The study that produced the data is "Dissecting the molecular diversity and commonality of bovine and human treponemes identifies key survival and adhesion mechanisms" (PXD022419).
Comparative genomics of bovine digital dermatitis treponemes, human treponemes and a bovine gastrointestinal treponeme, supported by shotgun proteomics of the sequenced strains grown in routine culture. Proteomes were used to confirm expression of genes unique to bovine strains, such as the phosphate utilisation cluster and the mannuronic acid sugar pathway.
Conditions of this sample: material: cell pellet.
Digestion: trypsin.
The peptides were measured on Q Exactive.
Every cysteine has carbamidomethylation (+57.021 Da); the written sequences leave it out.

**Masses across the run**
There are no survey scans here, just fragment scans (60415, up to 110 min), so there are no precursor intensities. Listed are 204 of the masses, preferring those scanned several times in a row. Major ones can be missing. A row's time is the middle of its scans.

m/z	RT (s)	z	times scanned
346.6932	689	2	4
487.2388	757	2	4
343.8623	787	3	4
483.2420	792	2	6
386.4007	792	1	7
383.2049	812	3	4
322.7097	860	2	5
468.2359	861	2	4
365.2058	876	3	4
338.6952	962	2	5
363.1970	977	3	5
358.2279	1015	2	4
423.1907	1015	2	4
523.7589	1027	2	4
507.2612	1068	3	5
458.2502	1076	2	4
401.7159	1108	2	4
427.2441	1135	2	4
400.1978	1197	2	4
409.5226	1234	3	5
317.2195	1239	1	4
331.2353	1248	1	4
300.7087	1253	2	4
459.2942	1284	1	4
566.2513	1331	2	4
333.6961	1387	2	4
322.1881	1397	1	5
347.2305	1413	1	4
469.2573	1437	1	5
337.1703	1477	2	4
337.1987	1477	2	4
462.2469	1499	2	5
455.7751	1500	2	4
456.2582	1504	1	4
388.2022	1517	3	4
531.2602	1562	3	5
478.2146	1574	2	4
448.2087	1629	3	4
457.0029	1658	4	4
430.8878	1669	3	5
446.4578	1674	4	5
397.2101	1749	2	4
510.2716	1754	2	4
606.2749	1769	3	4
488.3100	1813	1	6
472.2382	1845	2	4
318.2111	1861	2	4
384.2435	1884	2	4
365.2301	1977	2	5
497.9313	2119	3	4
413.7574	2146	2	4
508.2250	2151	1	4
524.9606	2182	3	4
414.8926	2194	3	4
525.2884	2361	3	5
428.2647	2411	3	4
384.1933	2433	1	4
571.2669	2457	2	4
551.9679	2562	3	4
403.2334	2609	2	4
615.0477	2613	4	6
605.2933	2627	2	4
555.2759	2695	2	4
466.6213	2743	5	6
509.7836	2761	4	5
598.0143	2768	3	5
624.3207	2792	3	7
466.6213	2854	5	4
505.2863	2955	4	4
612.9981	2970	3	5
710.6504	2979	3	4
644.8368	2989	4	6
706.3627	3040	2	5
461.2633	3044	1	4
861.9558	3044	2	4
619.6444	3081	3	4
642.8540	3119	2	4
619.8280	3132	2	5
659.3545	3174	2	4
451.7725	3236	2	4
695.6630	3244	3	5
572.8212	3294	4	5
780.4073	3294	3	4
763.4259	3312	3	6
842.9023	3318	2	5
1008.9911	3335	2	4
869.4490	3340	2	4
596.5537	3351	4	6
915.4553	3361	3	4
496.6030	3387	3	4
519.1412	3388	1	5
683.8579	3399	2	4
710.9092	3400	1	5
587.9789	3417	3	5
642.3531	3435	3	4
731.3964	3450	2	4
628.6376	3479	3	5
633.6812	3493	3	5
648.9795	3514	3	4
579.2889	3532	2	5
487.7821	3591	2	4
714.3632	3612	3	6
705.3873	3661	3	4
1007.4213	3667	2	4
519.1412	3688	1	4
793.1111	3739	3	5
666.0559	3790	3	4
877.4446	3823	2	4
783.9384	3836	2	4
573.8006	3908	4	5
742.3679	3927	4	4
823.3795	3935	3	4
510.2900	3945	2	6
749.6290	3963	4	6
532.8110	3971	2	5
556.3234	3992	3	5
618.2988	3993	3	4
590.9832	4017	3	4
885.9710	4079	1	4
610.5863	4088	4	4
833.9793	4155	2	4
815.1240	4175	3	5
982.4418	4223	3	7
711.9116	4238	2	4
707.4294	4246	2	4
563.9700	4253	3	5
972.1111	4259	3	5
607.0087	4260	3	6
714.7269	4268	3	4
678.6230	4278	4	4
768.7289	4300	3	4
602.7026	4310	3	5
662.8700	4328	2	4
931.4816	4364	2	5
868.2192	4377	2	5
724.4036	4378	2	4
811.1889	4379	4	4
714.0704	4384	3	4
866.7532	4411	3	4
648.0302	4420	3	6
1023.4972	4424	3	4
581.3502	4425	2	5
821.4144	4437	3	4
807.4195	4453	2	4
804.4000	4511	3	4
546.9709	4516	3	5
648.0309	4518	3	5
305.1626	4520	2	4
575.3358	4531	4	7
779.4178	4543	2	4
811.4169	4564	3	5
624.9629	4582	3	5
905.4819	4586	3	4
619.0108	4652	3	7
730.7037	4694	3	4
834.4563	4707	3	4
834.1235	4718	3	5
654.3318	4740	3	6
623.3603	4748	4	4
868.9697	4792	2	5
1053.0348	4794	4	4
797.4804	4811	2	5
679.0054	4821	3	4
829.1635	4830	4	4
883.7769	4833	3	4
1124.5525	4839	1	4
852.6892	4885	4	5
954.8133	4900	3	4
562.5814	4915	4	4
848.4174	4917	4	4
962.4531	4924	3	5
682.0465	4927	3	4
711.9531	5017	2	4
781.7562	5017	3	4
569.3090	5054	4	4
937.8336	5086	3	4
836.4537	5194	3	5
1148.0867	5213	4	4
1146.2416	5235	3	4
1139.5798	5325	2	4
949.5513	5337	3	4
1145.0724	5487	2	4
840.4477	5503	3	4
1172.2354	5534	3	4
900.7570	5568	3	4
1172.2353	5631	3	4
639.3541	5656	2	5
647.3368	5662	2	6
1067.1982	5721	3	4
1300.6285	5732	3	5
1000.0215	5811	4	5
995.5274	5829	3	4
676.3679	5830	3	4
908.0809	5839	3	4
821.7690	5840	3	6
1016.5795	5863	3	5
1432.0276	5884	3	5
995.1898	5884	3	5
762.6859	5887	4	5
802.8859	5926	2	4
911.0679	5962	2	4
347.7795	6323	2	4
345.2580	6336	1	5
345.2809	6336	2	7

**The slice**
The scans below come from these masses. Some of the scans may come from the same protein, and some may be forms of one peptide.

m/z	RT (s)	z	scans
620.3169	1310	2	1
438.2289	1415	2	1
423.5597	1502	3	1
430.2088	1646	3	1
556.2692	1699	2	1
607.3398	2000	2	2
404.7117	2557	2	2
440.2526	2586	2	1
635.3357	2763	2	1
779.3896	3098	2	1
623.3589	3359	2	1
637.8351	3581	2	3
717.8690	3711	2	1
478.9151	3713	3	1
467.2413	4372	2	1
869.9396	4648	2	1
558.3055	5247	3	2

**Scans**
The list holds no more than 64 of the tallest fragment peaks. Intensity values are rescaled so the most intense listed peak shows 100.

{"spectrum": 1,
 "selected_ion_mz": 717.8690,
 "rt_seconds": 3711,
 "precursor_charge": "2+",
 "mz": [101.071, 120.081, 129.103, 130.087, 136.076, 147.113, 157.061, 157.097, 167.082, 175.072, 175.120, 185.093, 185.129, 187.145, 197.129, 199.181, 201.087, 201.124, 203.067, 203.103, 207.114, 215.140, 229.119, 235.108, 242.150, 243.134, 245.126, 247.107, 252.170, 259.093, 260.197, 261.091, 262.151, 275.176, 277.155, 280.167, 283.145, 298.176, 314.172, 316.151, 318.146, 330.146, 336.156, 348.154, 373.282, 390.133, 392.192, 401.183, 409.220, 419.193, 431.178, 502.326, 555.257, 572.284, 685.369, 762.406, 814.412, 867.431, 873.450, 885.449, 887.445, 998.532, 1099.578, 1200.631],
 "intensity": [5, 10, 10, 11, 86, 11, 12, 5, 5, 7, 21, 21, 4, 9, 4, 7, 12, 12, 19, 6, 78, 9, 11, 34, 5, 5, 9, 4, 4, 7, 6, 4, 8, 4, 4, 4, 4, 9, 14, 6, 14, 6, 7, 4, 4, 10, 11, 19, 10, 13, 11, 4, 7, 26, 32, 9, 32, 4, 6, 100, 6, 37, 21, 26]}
Matched peaks: Imm-F at 120.081, Imm-Y at 136.076, y1+ at 175.120, TT-H2O internal at 185.093, IA internal at 185.129, TI-CO internal at 187.145, TI-H2O internal at 197.129, AE internal at 201.087, TT internal at 203.103, a2+ at 207.114, TI internal at 215.140, b2+ at 235.108, EI internal at 243.134, y2-NH3+ at 245.126, y2+ at 262.151, IY internal at 277.155, IAE internal at 314.172, b3-H2O+ at 318.146, b3+ at 336.156, y3-NH3+ at 392.192, y3+ at 409.220, b4-H2O+ at 419.193, y4-NH3+ at 555.257, y4+ at 572.284, y5+ at 685.369, y6+ at 814.412, y7-H2O+ at 867.431, y7+ at 885.449, y8+ at 998.532, y9+ at 1099.578, y10+ at 1200.631
Assignment: AYTTIAEIYFSR
Match confidence: 99%
Source protein: Tetratricopeptide repeat protein (FUT82_07230, A0A0B7GUI4, Treponema phagedenis)

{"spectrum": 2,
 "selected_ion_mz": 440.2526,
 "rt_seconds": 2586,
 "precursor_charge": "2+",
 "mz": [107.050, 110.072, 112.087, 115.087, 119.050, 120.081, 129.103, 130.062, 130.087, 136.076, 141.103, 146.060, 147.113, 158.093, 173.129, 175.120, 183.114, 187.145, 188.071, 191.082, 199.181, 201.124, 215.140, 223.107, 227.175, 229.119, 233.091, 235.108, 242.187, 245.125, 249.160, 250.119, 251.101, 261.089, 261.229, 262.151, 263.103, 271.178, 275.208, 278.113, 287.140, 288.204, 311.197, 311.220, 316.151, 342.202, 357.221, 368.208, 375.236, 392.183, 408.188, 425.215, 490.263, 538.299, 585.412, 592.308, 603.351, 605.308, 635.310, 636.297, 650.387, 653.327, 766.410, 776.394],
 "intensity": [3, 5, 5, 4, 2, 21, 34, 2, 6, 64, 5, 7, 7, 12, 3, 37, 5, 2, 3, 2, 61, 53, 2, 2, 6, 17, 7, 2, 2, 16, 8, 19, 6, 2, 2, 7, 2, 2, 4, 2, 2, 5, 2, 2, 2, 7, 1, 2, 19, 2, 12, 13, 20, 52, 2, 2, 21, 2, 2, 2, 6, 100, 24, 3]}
Matched peaks: Imm-R-NH3 at 112.087, Imm-Y at 136.076, y1-NH3+ at 158.093, y1+ at 175.120, a2+ at 199.181, ID-CO internal at 201.124, YS-CO internal at 223.107, b2+ at 227.175, ID internal at 229.119, YS-H2O internal at 233.091, y2-NH3+ at 245.125, YS internal at 251.101, y2+ at 262.151, b3+ at 342.202, DLY internal at 392.183, y3-NH3+ at 408.188, y3+ at 425.215, y4+ at 538.299, y5-H2O+ at 635.310, y5-NH3+ at 636.297, y5+ at 653.327, y6+ at 766.410
Assignment: LIDLYSR
Match confidence: 99%
Source protein: Transcription-repair-coupling factor (mfd, A0A0B7H1N6, Treponema phagedenis)

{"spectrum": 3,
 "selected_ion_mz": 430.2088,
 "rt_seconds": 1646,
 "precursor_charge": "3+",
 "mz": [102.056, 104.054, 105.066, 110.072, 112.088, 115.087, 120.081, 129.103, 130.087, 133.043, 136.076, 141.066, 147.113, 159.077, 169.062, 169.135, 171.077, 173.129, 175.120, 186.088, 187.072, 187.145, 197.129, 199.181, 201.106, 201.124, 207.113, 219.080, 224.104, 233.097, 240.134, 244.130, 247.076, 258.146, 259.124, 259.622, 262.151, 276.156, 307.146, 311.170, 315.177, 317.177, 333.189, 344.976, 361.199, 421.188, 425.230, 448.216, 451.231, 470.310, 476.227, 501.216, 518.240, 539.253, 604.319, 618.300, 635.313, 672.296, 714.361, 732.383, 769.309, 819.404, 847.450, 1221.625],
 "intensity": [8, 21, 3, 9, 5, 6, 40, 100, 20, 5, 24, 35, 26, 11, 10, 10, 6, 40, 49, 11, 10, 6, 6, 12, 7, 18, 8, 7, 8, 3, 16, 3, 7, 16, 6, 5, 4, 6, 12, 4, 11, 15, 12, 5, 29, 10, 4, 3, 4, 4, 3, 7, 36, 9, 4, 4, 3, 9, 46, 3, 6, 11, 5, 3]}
Matched peaks: Imm-E at 102.056, Imm-M at 104.054, Imm-R-NH3 at 112.088, a2+ at 159.077, b2-H2O+ at 169.062, y1+ at 175.120, b2+ at 187.072, y4++ at 259.622, y3+ at 421.188, y4-NH3+ at 501.216, y4+ at 518.240, b6+ at 672.296, y6+ at 714.361
Assignment: ADMEKPVPMDR
Match confidence: 99%
Source protein: Transcription-repair-coupling factor (mfd, A0A0B7H1N6, Treponema phagedenis)

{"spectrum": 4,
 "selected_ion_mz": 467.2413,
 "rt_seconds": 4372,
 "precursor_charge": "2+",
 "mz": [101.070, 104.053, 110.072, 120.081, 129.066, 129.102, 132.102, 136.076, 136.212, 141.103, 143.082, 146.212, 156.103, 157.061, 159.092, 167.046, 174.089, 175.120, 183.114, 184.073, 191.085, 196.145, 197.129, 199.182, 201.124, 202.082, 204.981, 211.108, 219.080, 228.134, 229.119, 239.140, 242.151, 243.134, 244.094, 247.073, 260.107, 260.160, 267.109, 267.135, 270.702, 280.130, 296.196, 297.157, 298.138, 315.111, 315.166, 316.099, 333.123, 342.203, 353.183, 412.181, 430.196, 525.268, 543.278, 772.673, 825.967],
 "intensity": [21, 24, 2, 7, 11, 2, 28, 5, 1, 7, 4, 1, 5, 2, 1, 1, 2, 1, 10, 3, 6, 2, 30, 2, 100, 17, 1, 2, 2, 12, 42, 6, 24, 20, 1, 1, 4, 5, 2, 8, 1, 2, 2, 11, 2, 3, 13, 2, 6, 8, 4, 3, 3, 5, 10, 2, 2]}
Matched peaks: Imm-Q at 101.070, Imm-M at 104.053, y1+ at 132.102, NS-CO internal at 174.089, NS-H2O internal at 184.073, SM-CO internal at 191.085, a2+ at 201.124, NS internal at 202.082, b2-H2O+ at 211.108, SM internal at 219.080, LN internal at 228.134, b2+ at 229.119, y2-H2O+ at 242.151, y2-NH3+ at 243.134, MQ internal at 260.107, y2+ at 260.160, LNS-H2O internal at 297.157, NSM-H2O internal at 315.111, LNS internal at 315.166, NSM internal at 333.123, b3+ at 342.203, b5-H2O+ at 525.268, b5+ at 543.278
Assignment: DLLNSMQI
Match confidence: 98%
Source protein: Transcriptional coactivator p15 (PC4) C-terminal domain-containing protein (FUT82_04540, A0A0B7GTJ1, Treponema phagedenis)

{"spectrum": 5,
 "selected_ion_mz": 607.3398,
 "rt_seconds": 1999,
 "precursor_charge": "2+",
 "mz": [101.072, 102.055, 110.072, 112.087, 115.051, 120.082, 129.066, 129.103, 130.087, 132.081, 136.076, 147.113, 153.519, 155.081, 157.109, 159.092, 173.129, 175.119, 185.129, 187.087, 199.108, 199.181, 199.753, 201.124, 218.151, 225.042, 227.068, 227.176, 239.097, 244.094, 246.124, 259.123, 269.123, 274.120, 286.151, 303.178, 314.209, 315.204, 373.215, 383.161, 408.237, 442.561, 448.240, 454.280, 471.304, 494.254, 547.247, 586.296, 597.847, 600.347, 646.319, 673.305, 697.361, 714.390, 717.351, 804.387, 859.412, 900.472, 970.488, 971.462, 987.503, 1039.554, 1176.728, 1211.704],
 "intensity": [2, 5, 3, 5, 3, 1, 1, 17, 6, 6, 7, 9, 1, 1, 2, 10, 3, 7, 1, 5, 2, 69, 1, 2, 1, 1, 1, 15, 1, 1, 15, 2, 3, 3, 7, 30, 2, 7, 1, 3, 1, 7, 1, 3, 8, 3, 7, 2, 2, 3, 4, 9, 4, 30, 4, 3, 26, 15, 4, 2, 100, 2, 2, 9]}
Matched peaks: Imm-E at 102.055, Imm-R-NH3 at 112.087, y1-H2O+ at 129.103, y1-NH3+ at 130.087, y1+ at 147.113, Imm-W at 159.092, a2+ at 199.181, y2-NH3+ at 201.124, y2+ at 218.151, b2+ at 227.176, NE internal at 244.094, SW-CO internal at 246.124, SW internal at 274.120, ER internal at 286.151, b3+ at 314.209, y3+ at 315.204, y4-NH3+ at 454.280, y4+ at 471.304, y8++ at 494.254, y5+ at 600.347, y6-NH3+ at 697.361, y6+ at 714.390, y7+ at 900.472, y8+ at 987.503
Assignment: LISWNERPAK
Match confidence: 99%
Source protein: Transcriptional coactivator p15 (PC4) C-terminal domain-containing protein (FUT82_04540, A0A0B7GTJ1, Treponema phagedenis)
Probable second peptide in the scan: ILANTQEEDSAVEDQR (3+), giving y1+ at 175.119, y2+ at 303.178, y4+ at 547.247, y5+ at 646.319, y6+ at 717.351, y7+ at 804.387

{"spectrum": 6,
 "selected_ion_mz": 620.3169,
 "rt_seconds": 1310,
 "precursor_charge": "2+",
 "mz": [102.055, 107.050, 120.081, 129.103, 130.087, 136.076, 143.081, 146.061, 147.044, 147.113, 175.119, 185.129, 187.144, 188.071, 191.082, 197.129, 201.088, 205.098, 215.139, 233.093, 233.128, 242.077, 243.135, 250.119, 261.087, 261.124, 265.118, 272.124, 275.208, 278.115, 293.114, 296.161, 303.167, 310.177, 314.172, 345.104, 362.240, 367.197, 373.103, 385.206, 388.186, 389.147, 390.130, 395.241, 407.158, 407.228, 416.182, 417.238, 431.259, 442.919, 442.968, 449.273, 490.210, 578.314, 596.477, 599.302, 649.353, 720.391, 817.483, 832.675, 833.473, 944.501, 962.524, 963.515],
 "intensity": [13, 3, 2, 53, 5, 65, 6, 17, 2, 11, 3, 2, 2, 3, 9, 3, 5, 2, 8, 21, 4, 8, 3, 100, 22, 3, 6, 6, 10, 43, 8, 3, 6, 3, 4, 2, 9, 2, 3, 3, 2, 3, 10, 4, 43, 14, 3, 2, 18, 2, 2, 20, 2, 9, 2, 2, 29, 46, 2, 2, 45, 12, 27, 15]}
Matched peaks: Imm-E at 102.055, y1-H2O+ at 129.103, y1-NH3+ at 130.087, Imm-Y at 136.076, AA internal at 143.081, y1+ at 147.113, LA internal at 185.129, AE internal at 201.088, EL-CO internal at 215.139, EL internal at 243.135, a2+ at 250.119, b2-NH3+ at 261.087, YE-CO internal at 265.118, AAE internal at 272.124, y2+ at 275.208, b2+ at 278.115, YE internal at 293.114, ELA-H2O internal at 296.161, SSK internal at 303.167, ELA internal at 314.172, y3+ at 362.240, ELAA internal at 385.206, b3-H2O+ at 389.147, b3-NH3+ at 390.130, b3+ at 407.158, y8++ at 417.238, y4-H2O+ at 431.259, y4+ at 449.273, y5+ at 578.314, y6+ at 649.353, y7+ at 720.391, y8+ at 833.473, y9-H2O+ at 944.501, y9+ at 962.524
Assignment: NYELAAESSKK
Match confidence: 99%
Source protein: Tetratricopeptide repeat protein (FUT82_07230, A0A0B7GUI4, Treponema phagedenis)

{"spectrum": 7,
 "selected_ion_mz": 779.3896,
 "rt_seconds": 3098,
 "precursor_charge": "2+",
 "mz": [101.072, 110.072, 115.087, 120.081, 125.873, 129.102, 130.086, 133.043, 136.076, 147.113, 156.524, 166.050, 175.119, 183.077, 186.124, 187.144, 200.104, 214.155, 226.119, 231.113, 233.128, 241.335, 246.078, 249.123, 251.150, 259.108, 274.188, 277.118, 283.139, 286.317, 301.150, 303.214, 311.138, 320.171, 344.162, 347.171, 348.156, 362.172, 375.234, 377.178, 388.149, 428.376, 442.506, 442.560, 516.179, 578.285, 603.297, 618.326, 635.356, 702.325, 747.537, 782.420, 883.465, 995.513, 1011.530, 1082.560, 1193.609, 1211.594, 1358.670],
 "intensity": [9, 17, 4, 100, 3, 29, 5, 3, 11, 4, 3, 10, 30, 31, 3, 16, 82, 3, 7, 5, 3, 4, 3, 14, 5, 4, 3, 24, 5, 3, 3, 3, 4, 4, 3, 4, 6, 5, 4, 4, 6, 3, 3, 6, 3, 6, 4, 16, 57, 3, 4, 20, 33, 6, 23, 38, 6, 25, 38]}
Matched peaks: Imm-Q at 101.072, Imm-F at 120.081, Imm-Y at 136.076, y1+ at 175.119, b2-NH3+ at 183.077, b2+ at 200.104, TF-H2O internal at 231.113, TF internal at 249.123, FE-H2O internal at 259.108, y2+ at 274.188, FE internal at 277.118, AQT-H2O internal at 283.139, AQT internal at 301.150, PYT-H2O internal at 344.162, b3+ at 347.171, FEA internal at 348.156, PYT internal at 362.172, y3+ at 375.234, y5-NH3+ at 618.326, y5+ at 635.356, y6+ at 782.420, y7+ at 883.465, y8+ at 1011.530, y9+ at 1082.560, y10-H2O+ at 1193.609, y10+ at 1211.594, y11+ at 1358.670
Assignment: AQFEAQTFPYTVR
Match confidence: 99%
Source protein: Transcription-repair-coupling factor (mfd, A0A0B7H1N6, Treponema phagedenis)

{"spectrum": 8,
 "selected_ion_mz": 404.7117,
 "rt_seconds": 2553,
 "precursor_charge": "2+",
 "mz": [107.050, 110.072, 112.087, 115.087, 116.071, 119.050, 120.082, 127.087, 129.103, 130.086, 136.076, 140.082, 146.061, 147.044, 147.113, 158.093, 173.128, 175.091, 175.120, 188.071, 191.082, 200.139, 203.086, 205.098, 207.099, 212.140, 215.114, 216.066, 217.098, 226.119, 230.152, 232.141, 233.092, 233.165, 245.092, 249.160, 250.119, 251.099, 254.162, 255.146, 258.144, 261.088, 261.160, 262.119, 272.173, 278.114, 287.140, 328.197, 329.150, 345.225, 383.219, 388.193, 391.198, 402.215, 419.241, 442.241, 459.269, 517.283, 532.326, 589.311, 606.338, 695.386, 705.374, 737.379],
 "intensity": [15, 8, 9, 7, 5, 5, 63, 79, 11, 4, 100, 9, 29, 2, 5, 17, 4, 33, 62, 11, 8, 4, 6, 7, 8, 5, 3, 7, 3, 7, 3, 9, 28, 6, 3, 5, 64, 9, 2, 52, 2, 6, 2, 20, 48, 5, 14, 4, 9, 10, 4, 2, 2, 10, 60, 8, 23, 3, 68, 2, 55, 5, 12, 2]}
Matched peaks: Imm-R-NH3 at 112.087, Imm-F at 120.082, y1-NH3+ at 158.093, a2+ at 175.091, y1+ at 175.120, b2+ at 203.086, y2-NH3+ at 215.114, y2+ at 232.141, y3-NH3+ at 328.197, y3+ at 345.225, y4-NH3+ at 442.241, y4+ at 459.269, y5-NH3+ at 589.311, y5+ at 606.338, y6+ at 737.379
Assignment: AMFNIGR
Match confidence: 99%
Source protein: Tetratricopeptide repeat protein (FUT82_07230, A0A0B7GUI4, Treponema phagedenis)

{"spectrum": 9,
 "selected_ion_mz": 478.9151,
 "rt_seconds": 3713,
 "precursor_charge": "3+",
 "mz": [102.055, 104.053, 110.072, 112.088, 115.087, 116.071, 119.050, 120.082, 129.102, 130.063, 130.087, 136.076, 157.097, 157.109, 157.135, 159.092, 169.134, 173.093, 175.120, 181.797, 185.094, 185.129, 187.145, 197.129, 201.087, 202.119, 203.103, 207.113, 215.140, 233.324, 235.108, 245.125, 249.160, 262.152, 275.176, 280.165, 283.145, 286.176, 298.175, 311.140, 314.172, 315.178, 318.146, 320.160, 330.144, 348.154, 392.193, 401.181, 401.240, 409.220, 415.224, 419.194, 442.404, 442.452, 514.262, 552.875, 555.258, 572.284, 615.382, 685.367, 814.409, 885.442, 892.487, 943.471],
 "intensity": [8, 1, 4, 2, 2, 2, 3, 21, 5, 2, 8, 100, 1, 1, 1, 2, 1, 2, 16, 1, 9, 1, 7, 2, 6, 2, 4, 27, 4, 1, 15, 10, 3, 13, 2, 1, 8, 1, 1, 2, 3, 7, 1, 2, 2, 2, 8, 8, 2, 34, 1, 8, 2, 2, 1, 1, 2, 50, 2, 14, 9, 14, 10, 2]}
Same neutral mass as scan 1, in a different charge state and at about the same time. Shared peaks include scan 1's b2+, y1+, y2+, y3+, y4+, y5+, y6+ and y7+.
Matched peaks: Imm-E at 102.055, Imm-R-NH3 at 112.088, Imm-F at 120.082, Imm-Y at 136.076, y1-H2O+ at 157.109, IA-CO internal at 157.135, AE-CO internal at 173.093, y1+ at 175.120, TT-H2O internal at 185.094, IA internal at 185.129, TI-CO internal at 187.145, TI-H2O internal at 197.129, AE internal at 201.087, TT internal at 203.103, a2+ at 207.113, TI internal at 215.140, b2+ at 235.108, y2-NH3+ at 245.125, y2+ at 262.152, YF-CO internal at 283.145, TIA internal at 286.176, YF internal at 311.140, IAE internal at 314.172, b3-H2O+ at 318.146, y3-NH3+ at 392.193, y3+ at 409.220, b4-H2O+ at 419.194, y4-NH3+ at 555.258, y4+ at 572.284, y5+ at 685.367, y6+ at 814.409, y7+ at 885.442
Assignment: AYTTIAEIYFSR
Match confidence: 99%
Source protein: Tetratricopeptide repeat protein (FUT82_07230, A0A0B7GUI4, Treponema phagedenis)

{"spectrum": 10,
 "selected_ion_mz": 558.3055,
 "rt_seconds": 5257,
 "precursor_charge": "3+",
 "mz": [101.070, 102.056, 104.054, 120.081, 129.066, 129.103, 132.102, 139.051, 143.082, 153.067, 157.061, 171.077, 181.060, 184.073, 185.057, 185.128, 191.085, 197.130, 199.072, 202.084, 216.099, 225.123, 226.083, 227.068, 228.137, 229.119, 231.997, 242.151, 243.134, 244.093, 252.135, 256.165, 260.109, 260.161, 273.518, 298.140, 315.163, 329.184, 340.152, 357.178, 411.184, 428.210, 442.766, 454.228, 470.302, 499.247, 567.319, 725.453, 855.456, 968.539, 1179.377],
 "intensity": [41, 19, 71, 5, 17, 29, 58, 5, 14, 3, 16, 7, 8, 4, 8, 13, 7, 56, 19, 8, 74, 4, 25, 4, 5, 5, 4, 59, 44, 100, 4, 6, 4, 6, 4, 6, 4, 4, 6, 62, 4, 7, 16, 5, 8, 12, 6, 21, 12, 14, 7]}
Relative to scan 4, the neutral mass is about 739.43 Da heavier. Recurring here: that scan's y1+ and y2+. Moved by the same mass: that scan's b2+ to 968.539 (b9+ here).
Matched peaks: Imm-Q at 101.070, Imm-E at 102.056, Imm-M at 104.054, y1+ at 132.102, AA internal at 143.082, NS-H2O internal at 184.073, LA internal at 185.128, NS internal at 202.084, a2+ at 216.099, b2-H2O+ at 226.083, b2-NH3+ at 227.068, DL internal at 229.119, y2-H2O+ at 242.151, y2-NH3+ at 243.134, b2+ at 244.093, LAA internal at 256.165, y2+ at 260.161, a3+ at 329.184, b3-NH3+ at 340.152, b3+ at 357.178, b4-NH3+ at 411.184, b4+ at 428.210, b5+ at 499.247, b8+ at 855.456, b9+ at 968.539
Assignment: NELAALKDLLNSMQI
Match confidence: 99%
Source protein: Transcriptional coactivator p15 (PC4) C-terminal domain-containing protein (FUT82_04540, A0A0B7GTJ1, Treponema phagedenis)

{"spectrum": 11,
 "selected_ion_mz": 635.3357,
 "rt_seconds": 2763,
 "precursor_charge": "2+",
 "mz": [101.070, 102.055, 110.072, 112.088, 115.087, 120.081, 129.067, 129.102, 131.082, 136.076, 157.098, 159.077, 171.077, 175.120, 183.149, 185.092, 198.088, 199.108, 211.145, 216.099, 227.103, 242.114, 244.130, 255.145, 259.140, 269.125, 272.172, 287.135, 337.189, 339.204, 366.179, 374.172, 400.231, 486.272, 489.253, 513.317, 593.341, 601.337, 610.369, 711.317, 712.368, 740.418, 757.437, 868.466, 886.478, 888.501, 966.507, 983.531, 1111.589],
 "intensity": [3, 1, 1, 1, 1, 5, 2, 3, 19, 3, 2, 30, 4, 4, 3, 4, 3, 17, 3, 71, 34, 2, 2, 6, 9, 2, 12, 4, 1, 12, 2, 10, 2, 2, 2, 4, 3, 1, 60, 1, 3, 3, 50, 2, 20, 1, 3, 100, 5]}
Matched peaks: Imm-Q at 101.070, Imm-E at 102.055, Imm-R-NH3 at 112.088, Imm-F at 120.081, AG internal at 129.067, a2+ at 131.082, b2+ at 159.077, y1+ at 175.120, PL-CO internal at 183.149, b3-H2O+ at 198.088, PE-CO internal at 199.108, PL internal at 211.145, b3+ at 216.099, PE internal at 227.103, y2-NH3+ at 255.145, a4+ at 259.140, b4-H2O+ at 269.125, y2+ at 272.172, b4+ at 287.135, PLQ internal at 339.204, b5-H2O+ at 366.179, PEF internal at 374.172, y3+ at 400.231, FPLQ internal at 486.272, y4+ at 513.317, y5-NH3+ at 593.341, y5+ at 610.369, PEFPLQ internal at 712.368, y6-NH3+ at 740.418, y6+ at 757.437, y7-H2O+ at 868.466, y7+ at 886.478, y8-NH3+ at 966.507, y8+ at 983.531, y10+ at 1111.589
Assignment: SAGAPEFPLQPR
Match confidence: 99%
Source protein: Tetratricopeptide repeat protein (FUT82_07230, A0A0B7GUI4, Treponema phagedenis)

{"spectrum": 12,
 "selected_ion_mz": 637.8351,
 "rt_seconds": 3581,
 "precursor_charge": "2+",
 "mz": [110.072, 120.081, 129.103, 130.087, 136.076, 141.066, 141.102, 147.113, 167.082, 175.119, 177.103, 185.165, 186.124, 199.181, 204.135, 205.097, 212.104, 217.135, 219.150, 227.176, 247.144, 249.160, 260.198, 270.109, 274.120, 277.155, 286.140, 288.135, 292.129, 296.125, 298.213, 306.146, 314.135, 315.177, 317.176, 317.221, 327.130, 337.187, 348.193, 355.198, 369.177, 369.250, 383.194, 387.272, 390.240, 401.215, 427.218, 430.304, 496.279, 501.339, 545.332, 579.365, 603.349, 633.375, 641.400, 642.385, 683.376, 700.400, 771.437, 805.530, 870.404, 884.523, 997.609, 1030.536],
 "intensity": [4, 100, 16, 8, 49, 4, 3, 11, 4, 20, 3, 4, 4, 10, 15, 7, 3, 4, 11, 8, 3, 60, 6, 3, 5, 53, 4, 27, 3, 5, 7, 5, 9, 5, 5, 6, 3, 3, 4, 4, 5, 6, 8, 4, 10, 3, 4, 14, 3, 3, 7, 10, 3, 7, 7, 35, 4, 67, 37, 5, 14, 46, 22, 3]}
Matched peaks: Imm-F at 120.081, y1-H2O+ at 129.103, y1-NH3+ at 130.087, y1+ at 147.113, y2-H2O+ at 186.124, y2+ at 204.135, a2+ at 217.135, y3+ at 317.221, y4+ at 430.304, y5+ at 501.339, y9+ at 1030.536
Assignment: FPNDNWALLGK
Match confidence: 99%
Source protein: Tetratricopeptide repeat protein (FUT82_07230, A0A0B7GUI4, Treponema phagedenis)
Probable second peptide in the scan: LYILAPSEIVR (2+), giving y1+ at 175.119, b2+ at 277.155, y3+ at 387.272, b3+ at 390.240, y5+ at 603.349, y6+ at 700.400, y7+ at 771.437, y8+ at 884.523, y9+ at 997.609

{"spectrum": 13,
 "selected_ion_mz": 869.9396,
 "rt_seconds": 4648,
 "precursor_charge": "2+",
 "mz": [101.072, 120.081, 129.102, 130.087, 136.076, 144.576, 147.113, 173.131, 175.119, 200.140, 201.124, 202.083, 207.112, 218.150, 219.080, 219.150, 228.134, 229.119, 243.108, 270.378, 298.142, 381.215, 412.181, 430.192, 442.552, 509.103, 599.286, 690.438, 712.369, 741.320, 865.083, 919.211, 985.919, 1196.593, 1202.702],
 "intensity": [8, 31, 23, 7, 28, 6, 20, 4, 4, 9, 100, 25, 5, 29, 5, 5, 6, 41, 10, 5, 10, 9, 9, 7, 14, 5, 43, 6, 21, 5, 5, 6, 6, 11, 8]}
Matched peaks: Imm-Q at 101.072, y1-H2O+ at 129.102, y1-NH3+ at 130.087, Imm-Y at 136.076, y1+ at 147.113, y2-H2O+ at 200.140, a2+ at 201.124, SN internal at 202.083, y2+ at 218.150, SM internal at 219.080, NI internal at 228.134, b2+ at 229.119, NQ internal at 243.108, b3-H2O+ at 298.142, y3+ at 381.215, b4-H2O+ at 412.181, b4+ at 430.192, y5+ at 599.286, y6+ at 712.369, y10+ at 1196.593
Assignment: DISNIENQIISMYAK
Match confidence: 99%
Source protein: Mutator family transposase (TPHV1_10131, A0A0B7GPT8, Treponema phagedenis)

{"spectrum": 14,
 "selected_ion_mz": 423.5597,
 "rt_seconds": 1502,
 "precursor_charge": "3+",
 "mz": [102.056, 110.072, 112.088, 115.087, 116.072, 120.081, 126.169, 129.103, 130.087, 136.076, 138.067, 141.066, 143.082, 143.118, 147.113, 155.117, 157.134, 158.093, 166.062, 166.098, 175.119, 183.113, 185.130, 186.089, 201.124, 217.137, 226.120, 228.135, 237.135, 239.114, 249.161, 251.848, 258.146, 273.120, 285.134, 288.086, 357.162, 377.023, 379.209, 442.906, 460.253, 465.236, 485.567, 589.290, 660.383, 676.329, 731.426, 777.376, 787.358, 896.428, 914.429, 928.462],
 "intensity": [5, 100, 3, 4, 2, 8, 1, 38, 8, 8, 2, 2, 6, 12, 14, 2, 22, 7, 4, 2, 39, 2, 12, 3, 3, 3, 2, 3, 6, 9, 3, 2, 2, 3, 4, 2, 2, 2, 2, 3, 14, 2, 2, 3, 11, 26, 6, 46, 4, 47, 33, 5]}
Matched peaks: Imm-E at 102.056, Imm-H at 110.072, Imm-R-NH3 at 112.088, AA-CO internal at 115.087, AA internal at 143.082, a2+ at 157.134, y1-NH3+ at 158.093, y1+ at 175.119, b2+ at 185.130, VH internal at 237.135, HT internal at 239.114, y2-NH3+ at 273.120, AAVH internal at 379.209, y4+ at 460.253, y5+ at 589.290, y6+ at 676.329, y7+ at 777.376, y8-H2O+ at 896.428, y8+ at 914.429
Assignment: IAAVHTSEGLDR
Match confidence: 99%
Source protein: Transcription-repair-coupling factor (mfd, A0A0B7H1N6, Treponema phagedenis)

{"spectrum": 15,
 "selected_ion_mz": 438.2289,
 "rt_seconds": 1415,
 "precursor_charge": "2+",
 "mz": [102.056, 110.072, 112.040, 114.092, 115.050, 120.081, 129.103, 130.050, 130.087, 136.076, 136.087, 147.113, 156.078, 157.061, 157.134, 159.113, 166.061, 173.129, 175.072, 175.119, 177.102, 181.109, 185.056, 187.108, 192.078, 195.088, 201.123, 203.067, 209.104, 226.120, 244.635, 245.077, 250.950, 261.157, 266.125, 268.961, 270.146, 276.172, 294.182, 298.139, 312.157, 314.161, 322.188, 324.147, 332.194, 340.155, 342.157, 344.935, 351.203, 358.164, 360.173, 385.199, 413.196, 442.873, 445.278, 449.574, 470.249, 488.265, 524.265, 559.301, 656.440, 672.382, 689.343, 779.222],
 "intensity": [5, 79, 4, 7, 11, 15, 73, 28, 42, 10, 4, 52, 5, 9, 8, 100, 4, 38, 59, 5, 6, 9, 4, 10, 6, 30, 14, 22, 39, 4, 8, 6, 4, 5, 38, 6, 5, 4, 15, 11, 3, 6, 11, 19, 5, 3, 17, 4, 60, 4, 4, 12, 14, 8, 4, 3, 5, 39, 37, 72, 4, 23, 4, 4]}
Matched peaks: Imm-H at 110.072, Imm-F at 120.081, y1-H2O+ at 129.103, y1-NH3+ at 130.087, y1+ at 147.113, SI-CO internal at 173.129, a2+ at 175.072, AH-CO internal at 181.109, b2-H2O+ at 185.056, HG internal at 195.088, SI internal at 201.123, b2+ at 203.067, AH internal at 209.104, y4++ at 244.635, AHG internal at 266.125, y2-H2O+ at 276.172, y2+ at 294.182, b3-H2O+ at 298.139, IAH internal at 322.188, HGF internal at 342.157, y3+ at 351.203, AHGF internal at 413.196, y4-H2O+ at 470.249, y4+ at 488.265, y5+ at 559.301, y6+ at 672.382
Assignment: DSIAHGFK picked at isotope +1
Match confidence: 90%
Next best: SVEDIANK, probability 5%
Source protein: Major surface protein (FUT82_13720, A0AAE6IVI7, Treponema phagedenis)

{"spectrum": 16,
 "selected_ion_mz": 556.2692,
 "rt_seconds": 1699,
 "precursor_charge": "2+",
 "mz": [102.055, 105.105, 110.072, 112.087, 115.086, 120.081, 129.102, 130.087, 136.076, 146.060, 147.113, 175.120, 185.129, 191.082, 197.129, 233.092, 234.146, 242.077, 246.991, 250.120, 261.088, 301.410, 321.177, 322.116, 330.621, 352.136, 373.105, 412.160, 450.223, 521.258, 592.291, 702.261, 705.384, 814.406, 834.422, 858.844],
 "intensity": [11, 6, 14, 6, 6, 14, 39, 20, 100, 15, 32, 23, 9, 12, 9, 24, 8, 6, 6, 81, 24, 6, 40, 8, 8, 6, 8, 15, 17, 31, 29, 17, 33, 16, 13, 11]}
Compared with scan 6, this peptide measures about 128.10 Da lighter. The peaks in common include scan 6's y1+. Shifted by that mass: scan 6's y3+ to 234.146 (y2+ here), y4+ to 321.177 (y3+ here), y5+ to 450.223 (y4+ here), y6+ to 521.258 (y5+ here), y7+ to 592.291 (y6+ here).
Matched peaks: Imm-E at 102.055, y1-H2O+ at 129.102, y1-NH3+ at 130.087, Imm-Y at 136.076, y1+ at 147.113, LA internal at 185.129, y2+ at 234.146, a2+ at 250.120, b2-NH3+ at 261.088, y3+ at 321.177, y4+ at 450.223, y5+ at 521.258, y6+ at 592.291, y7+ at 705.384, y8+ at 834.422
Assignment: NYELAAESSK
Match confidence: 99%
Source protein: Tetratricopeptide repeat protein (FUT82_07230, A0A0B7GUI4, Treponema phagedenis)

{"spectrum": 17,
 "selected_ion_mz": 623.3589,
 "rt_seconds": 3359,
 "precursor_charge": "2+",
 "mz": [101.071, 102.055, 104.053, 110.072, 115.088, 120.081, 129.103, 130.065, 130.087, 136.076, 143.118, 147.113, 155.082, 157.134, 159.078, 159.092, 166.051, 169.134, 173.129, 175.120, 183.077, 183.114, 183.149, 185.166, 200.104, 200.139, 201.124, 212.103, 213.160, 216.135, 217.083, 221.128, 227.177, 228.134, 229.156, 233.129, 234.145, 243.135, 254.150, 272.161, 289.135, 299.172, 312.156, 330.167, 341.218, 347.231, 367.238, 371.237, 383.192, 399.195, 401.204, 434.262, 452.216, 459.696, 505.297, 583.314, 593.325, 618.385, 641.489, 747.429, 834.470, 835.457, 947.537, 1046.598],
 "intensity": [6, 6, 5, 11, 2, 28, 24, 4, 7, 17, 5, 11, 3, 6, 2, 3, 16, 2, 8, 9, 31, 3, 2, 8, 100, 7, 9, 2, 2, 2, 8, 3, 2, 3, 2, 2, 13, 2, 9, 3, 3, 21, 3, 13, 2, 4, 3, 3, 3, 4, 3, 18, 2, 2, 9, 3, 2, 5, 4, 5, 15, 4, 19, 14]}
Matched peaks: Imm-Q at 101.071, Imm-E at 102.055, y1-H2O+ at 129.103, y1-NH3+ at 130.087, y1+ at 147.113, AS internal at 159.078, LS-CO internal at 173.129, b2-NH3+ at 183.077, LS-H2O internal at 183.114, VL-CO internal at 185.166, b2+ at 200.104, QV-CO internal at 200.139, LS internal at 201.124, VL internal at 213.160, y2-H2O+ at 216.135, SE internal at 217.083, QV internal at 228.134, y2+ at 234.145, EL internal at 243.135, LAS-H2O internal at 254.150, LAS internal at 272.161, b3+ at 299.172, LSE-H2O internal at 312.156, LSE internal at 330.167, QVL internal at 341.218, y3+ at 347.231, SELA internal at 401.204, y4+ at 434.262, y5+ at 505.297, y6+ at 618.385, y7+ at 747.429, y8+ at 834.470, y9+ at 947.537, y10+ at 1046.598
Assignment: AQVLSELASLSK
Match confidence: 99%
Source protein: Transcription-repair-coupling factor (mfd, A0A0B7H1N6, Treponema phagedenis)

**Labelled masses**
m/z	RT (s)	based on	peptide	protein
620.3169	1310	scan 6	NYELAAESSKK	Tetratricopeptide repeat protein (A0A0B7GUI4)
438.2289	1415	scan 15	DSIAHGFK picked at isotope +1	Major surface protein (A0AAE6IVI7)
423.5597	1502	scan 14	IAAVHTSEGLDR	mfd
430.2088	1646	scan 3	ADMEKPVPMDR	mfd
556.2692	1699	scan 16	NYELAAESSK	Tetratricopeptide repeat protein (A0A0B7GUI4)
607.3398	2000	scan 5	LISWNERPAK	Transcriptional coactivator p15 (PC4) C-terminal domain-containing protein (A0A0B7GTJ1)
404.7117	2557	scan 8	AMFNIGR	Tetratricopeptide repeat protein (A0A0B7GUI4)
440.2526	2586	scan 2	LIDLYSR	mfd
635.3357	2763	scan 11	SAGAPEFPLQPR	Tetratricopeptide repeat protein (A0A0B7GUI4)
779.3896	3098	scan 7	AQFEAQTFPYTVR	mfd
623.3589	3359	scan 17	AQVLSELASLSK	mfd
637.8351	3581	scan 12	FPNDNWALLGK	Tetratricopeptide repeat protein (A0A0B7GUI4)
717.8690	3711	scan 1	AYTTIAEIYFSR	Tetratricopeptide repeat protein (A0A0B7GUI4)
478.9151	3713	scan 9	AYTTIAEIYFSR	Tetratricopeptide repeat protein (A0A0B7GUI4)
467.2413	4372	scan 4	DLLNSMQI	Transcriptional coactivator p15 (PC4) C-terminal domain-containing protein (A0A0B7GTJ1)
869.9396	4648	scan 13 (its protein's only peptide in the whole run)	DISNIENQIISMYAK	Mutator family transposase (A0A0B7GPT8) (rests on one peptide)
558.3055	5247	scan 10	NELAALKDLLNSMQI	Transcriptional coactivator p15 (PC4) C-terminal domain-containing protein (A0A0B7GTJ1)

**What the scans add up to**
- Scans 1, 6, 8, 9, 11, 12 and 16: 6 peptides of Tetratricopeptide repeat protein (FUT82_07230, A0A0B7GUI4, Treponema phagedenis). These scans cover residues 102-113, 122-132, 163-181 and 203-213 of its 223 residues.
- Scans 2, 3, 7, 14 and 17: 5 peptides of Transcription-repair-coupling factor (mfd, A0A0B7H1N6, Treponema phagedenis). These scans cover residues 32-44, 115-126, 586-592, 632-642 and 1043-1054 of its 1158 residues.
- Scans 4, 5 and 10: 3 peptides of Transcriptional coactivator p15 (PC4) C-terminal domain-containing protein (FUT82_04540, A0A0B7GTJ1, Treponema phagedenis). These scans cover residues 29-38 and 60-74 of its 74 residues.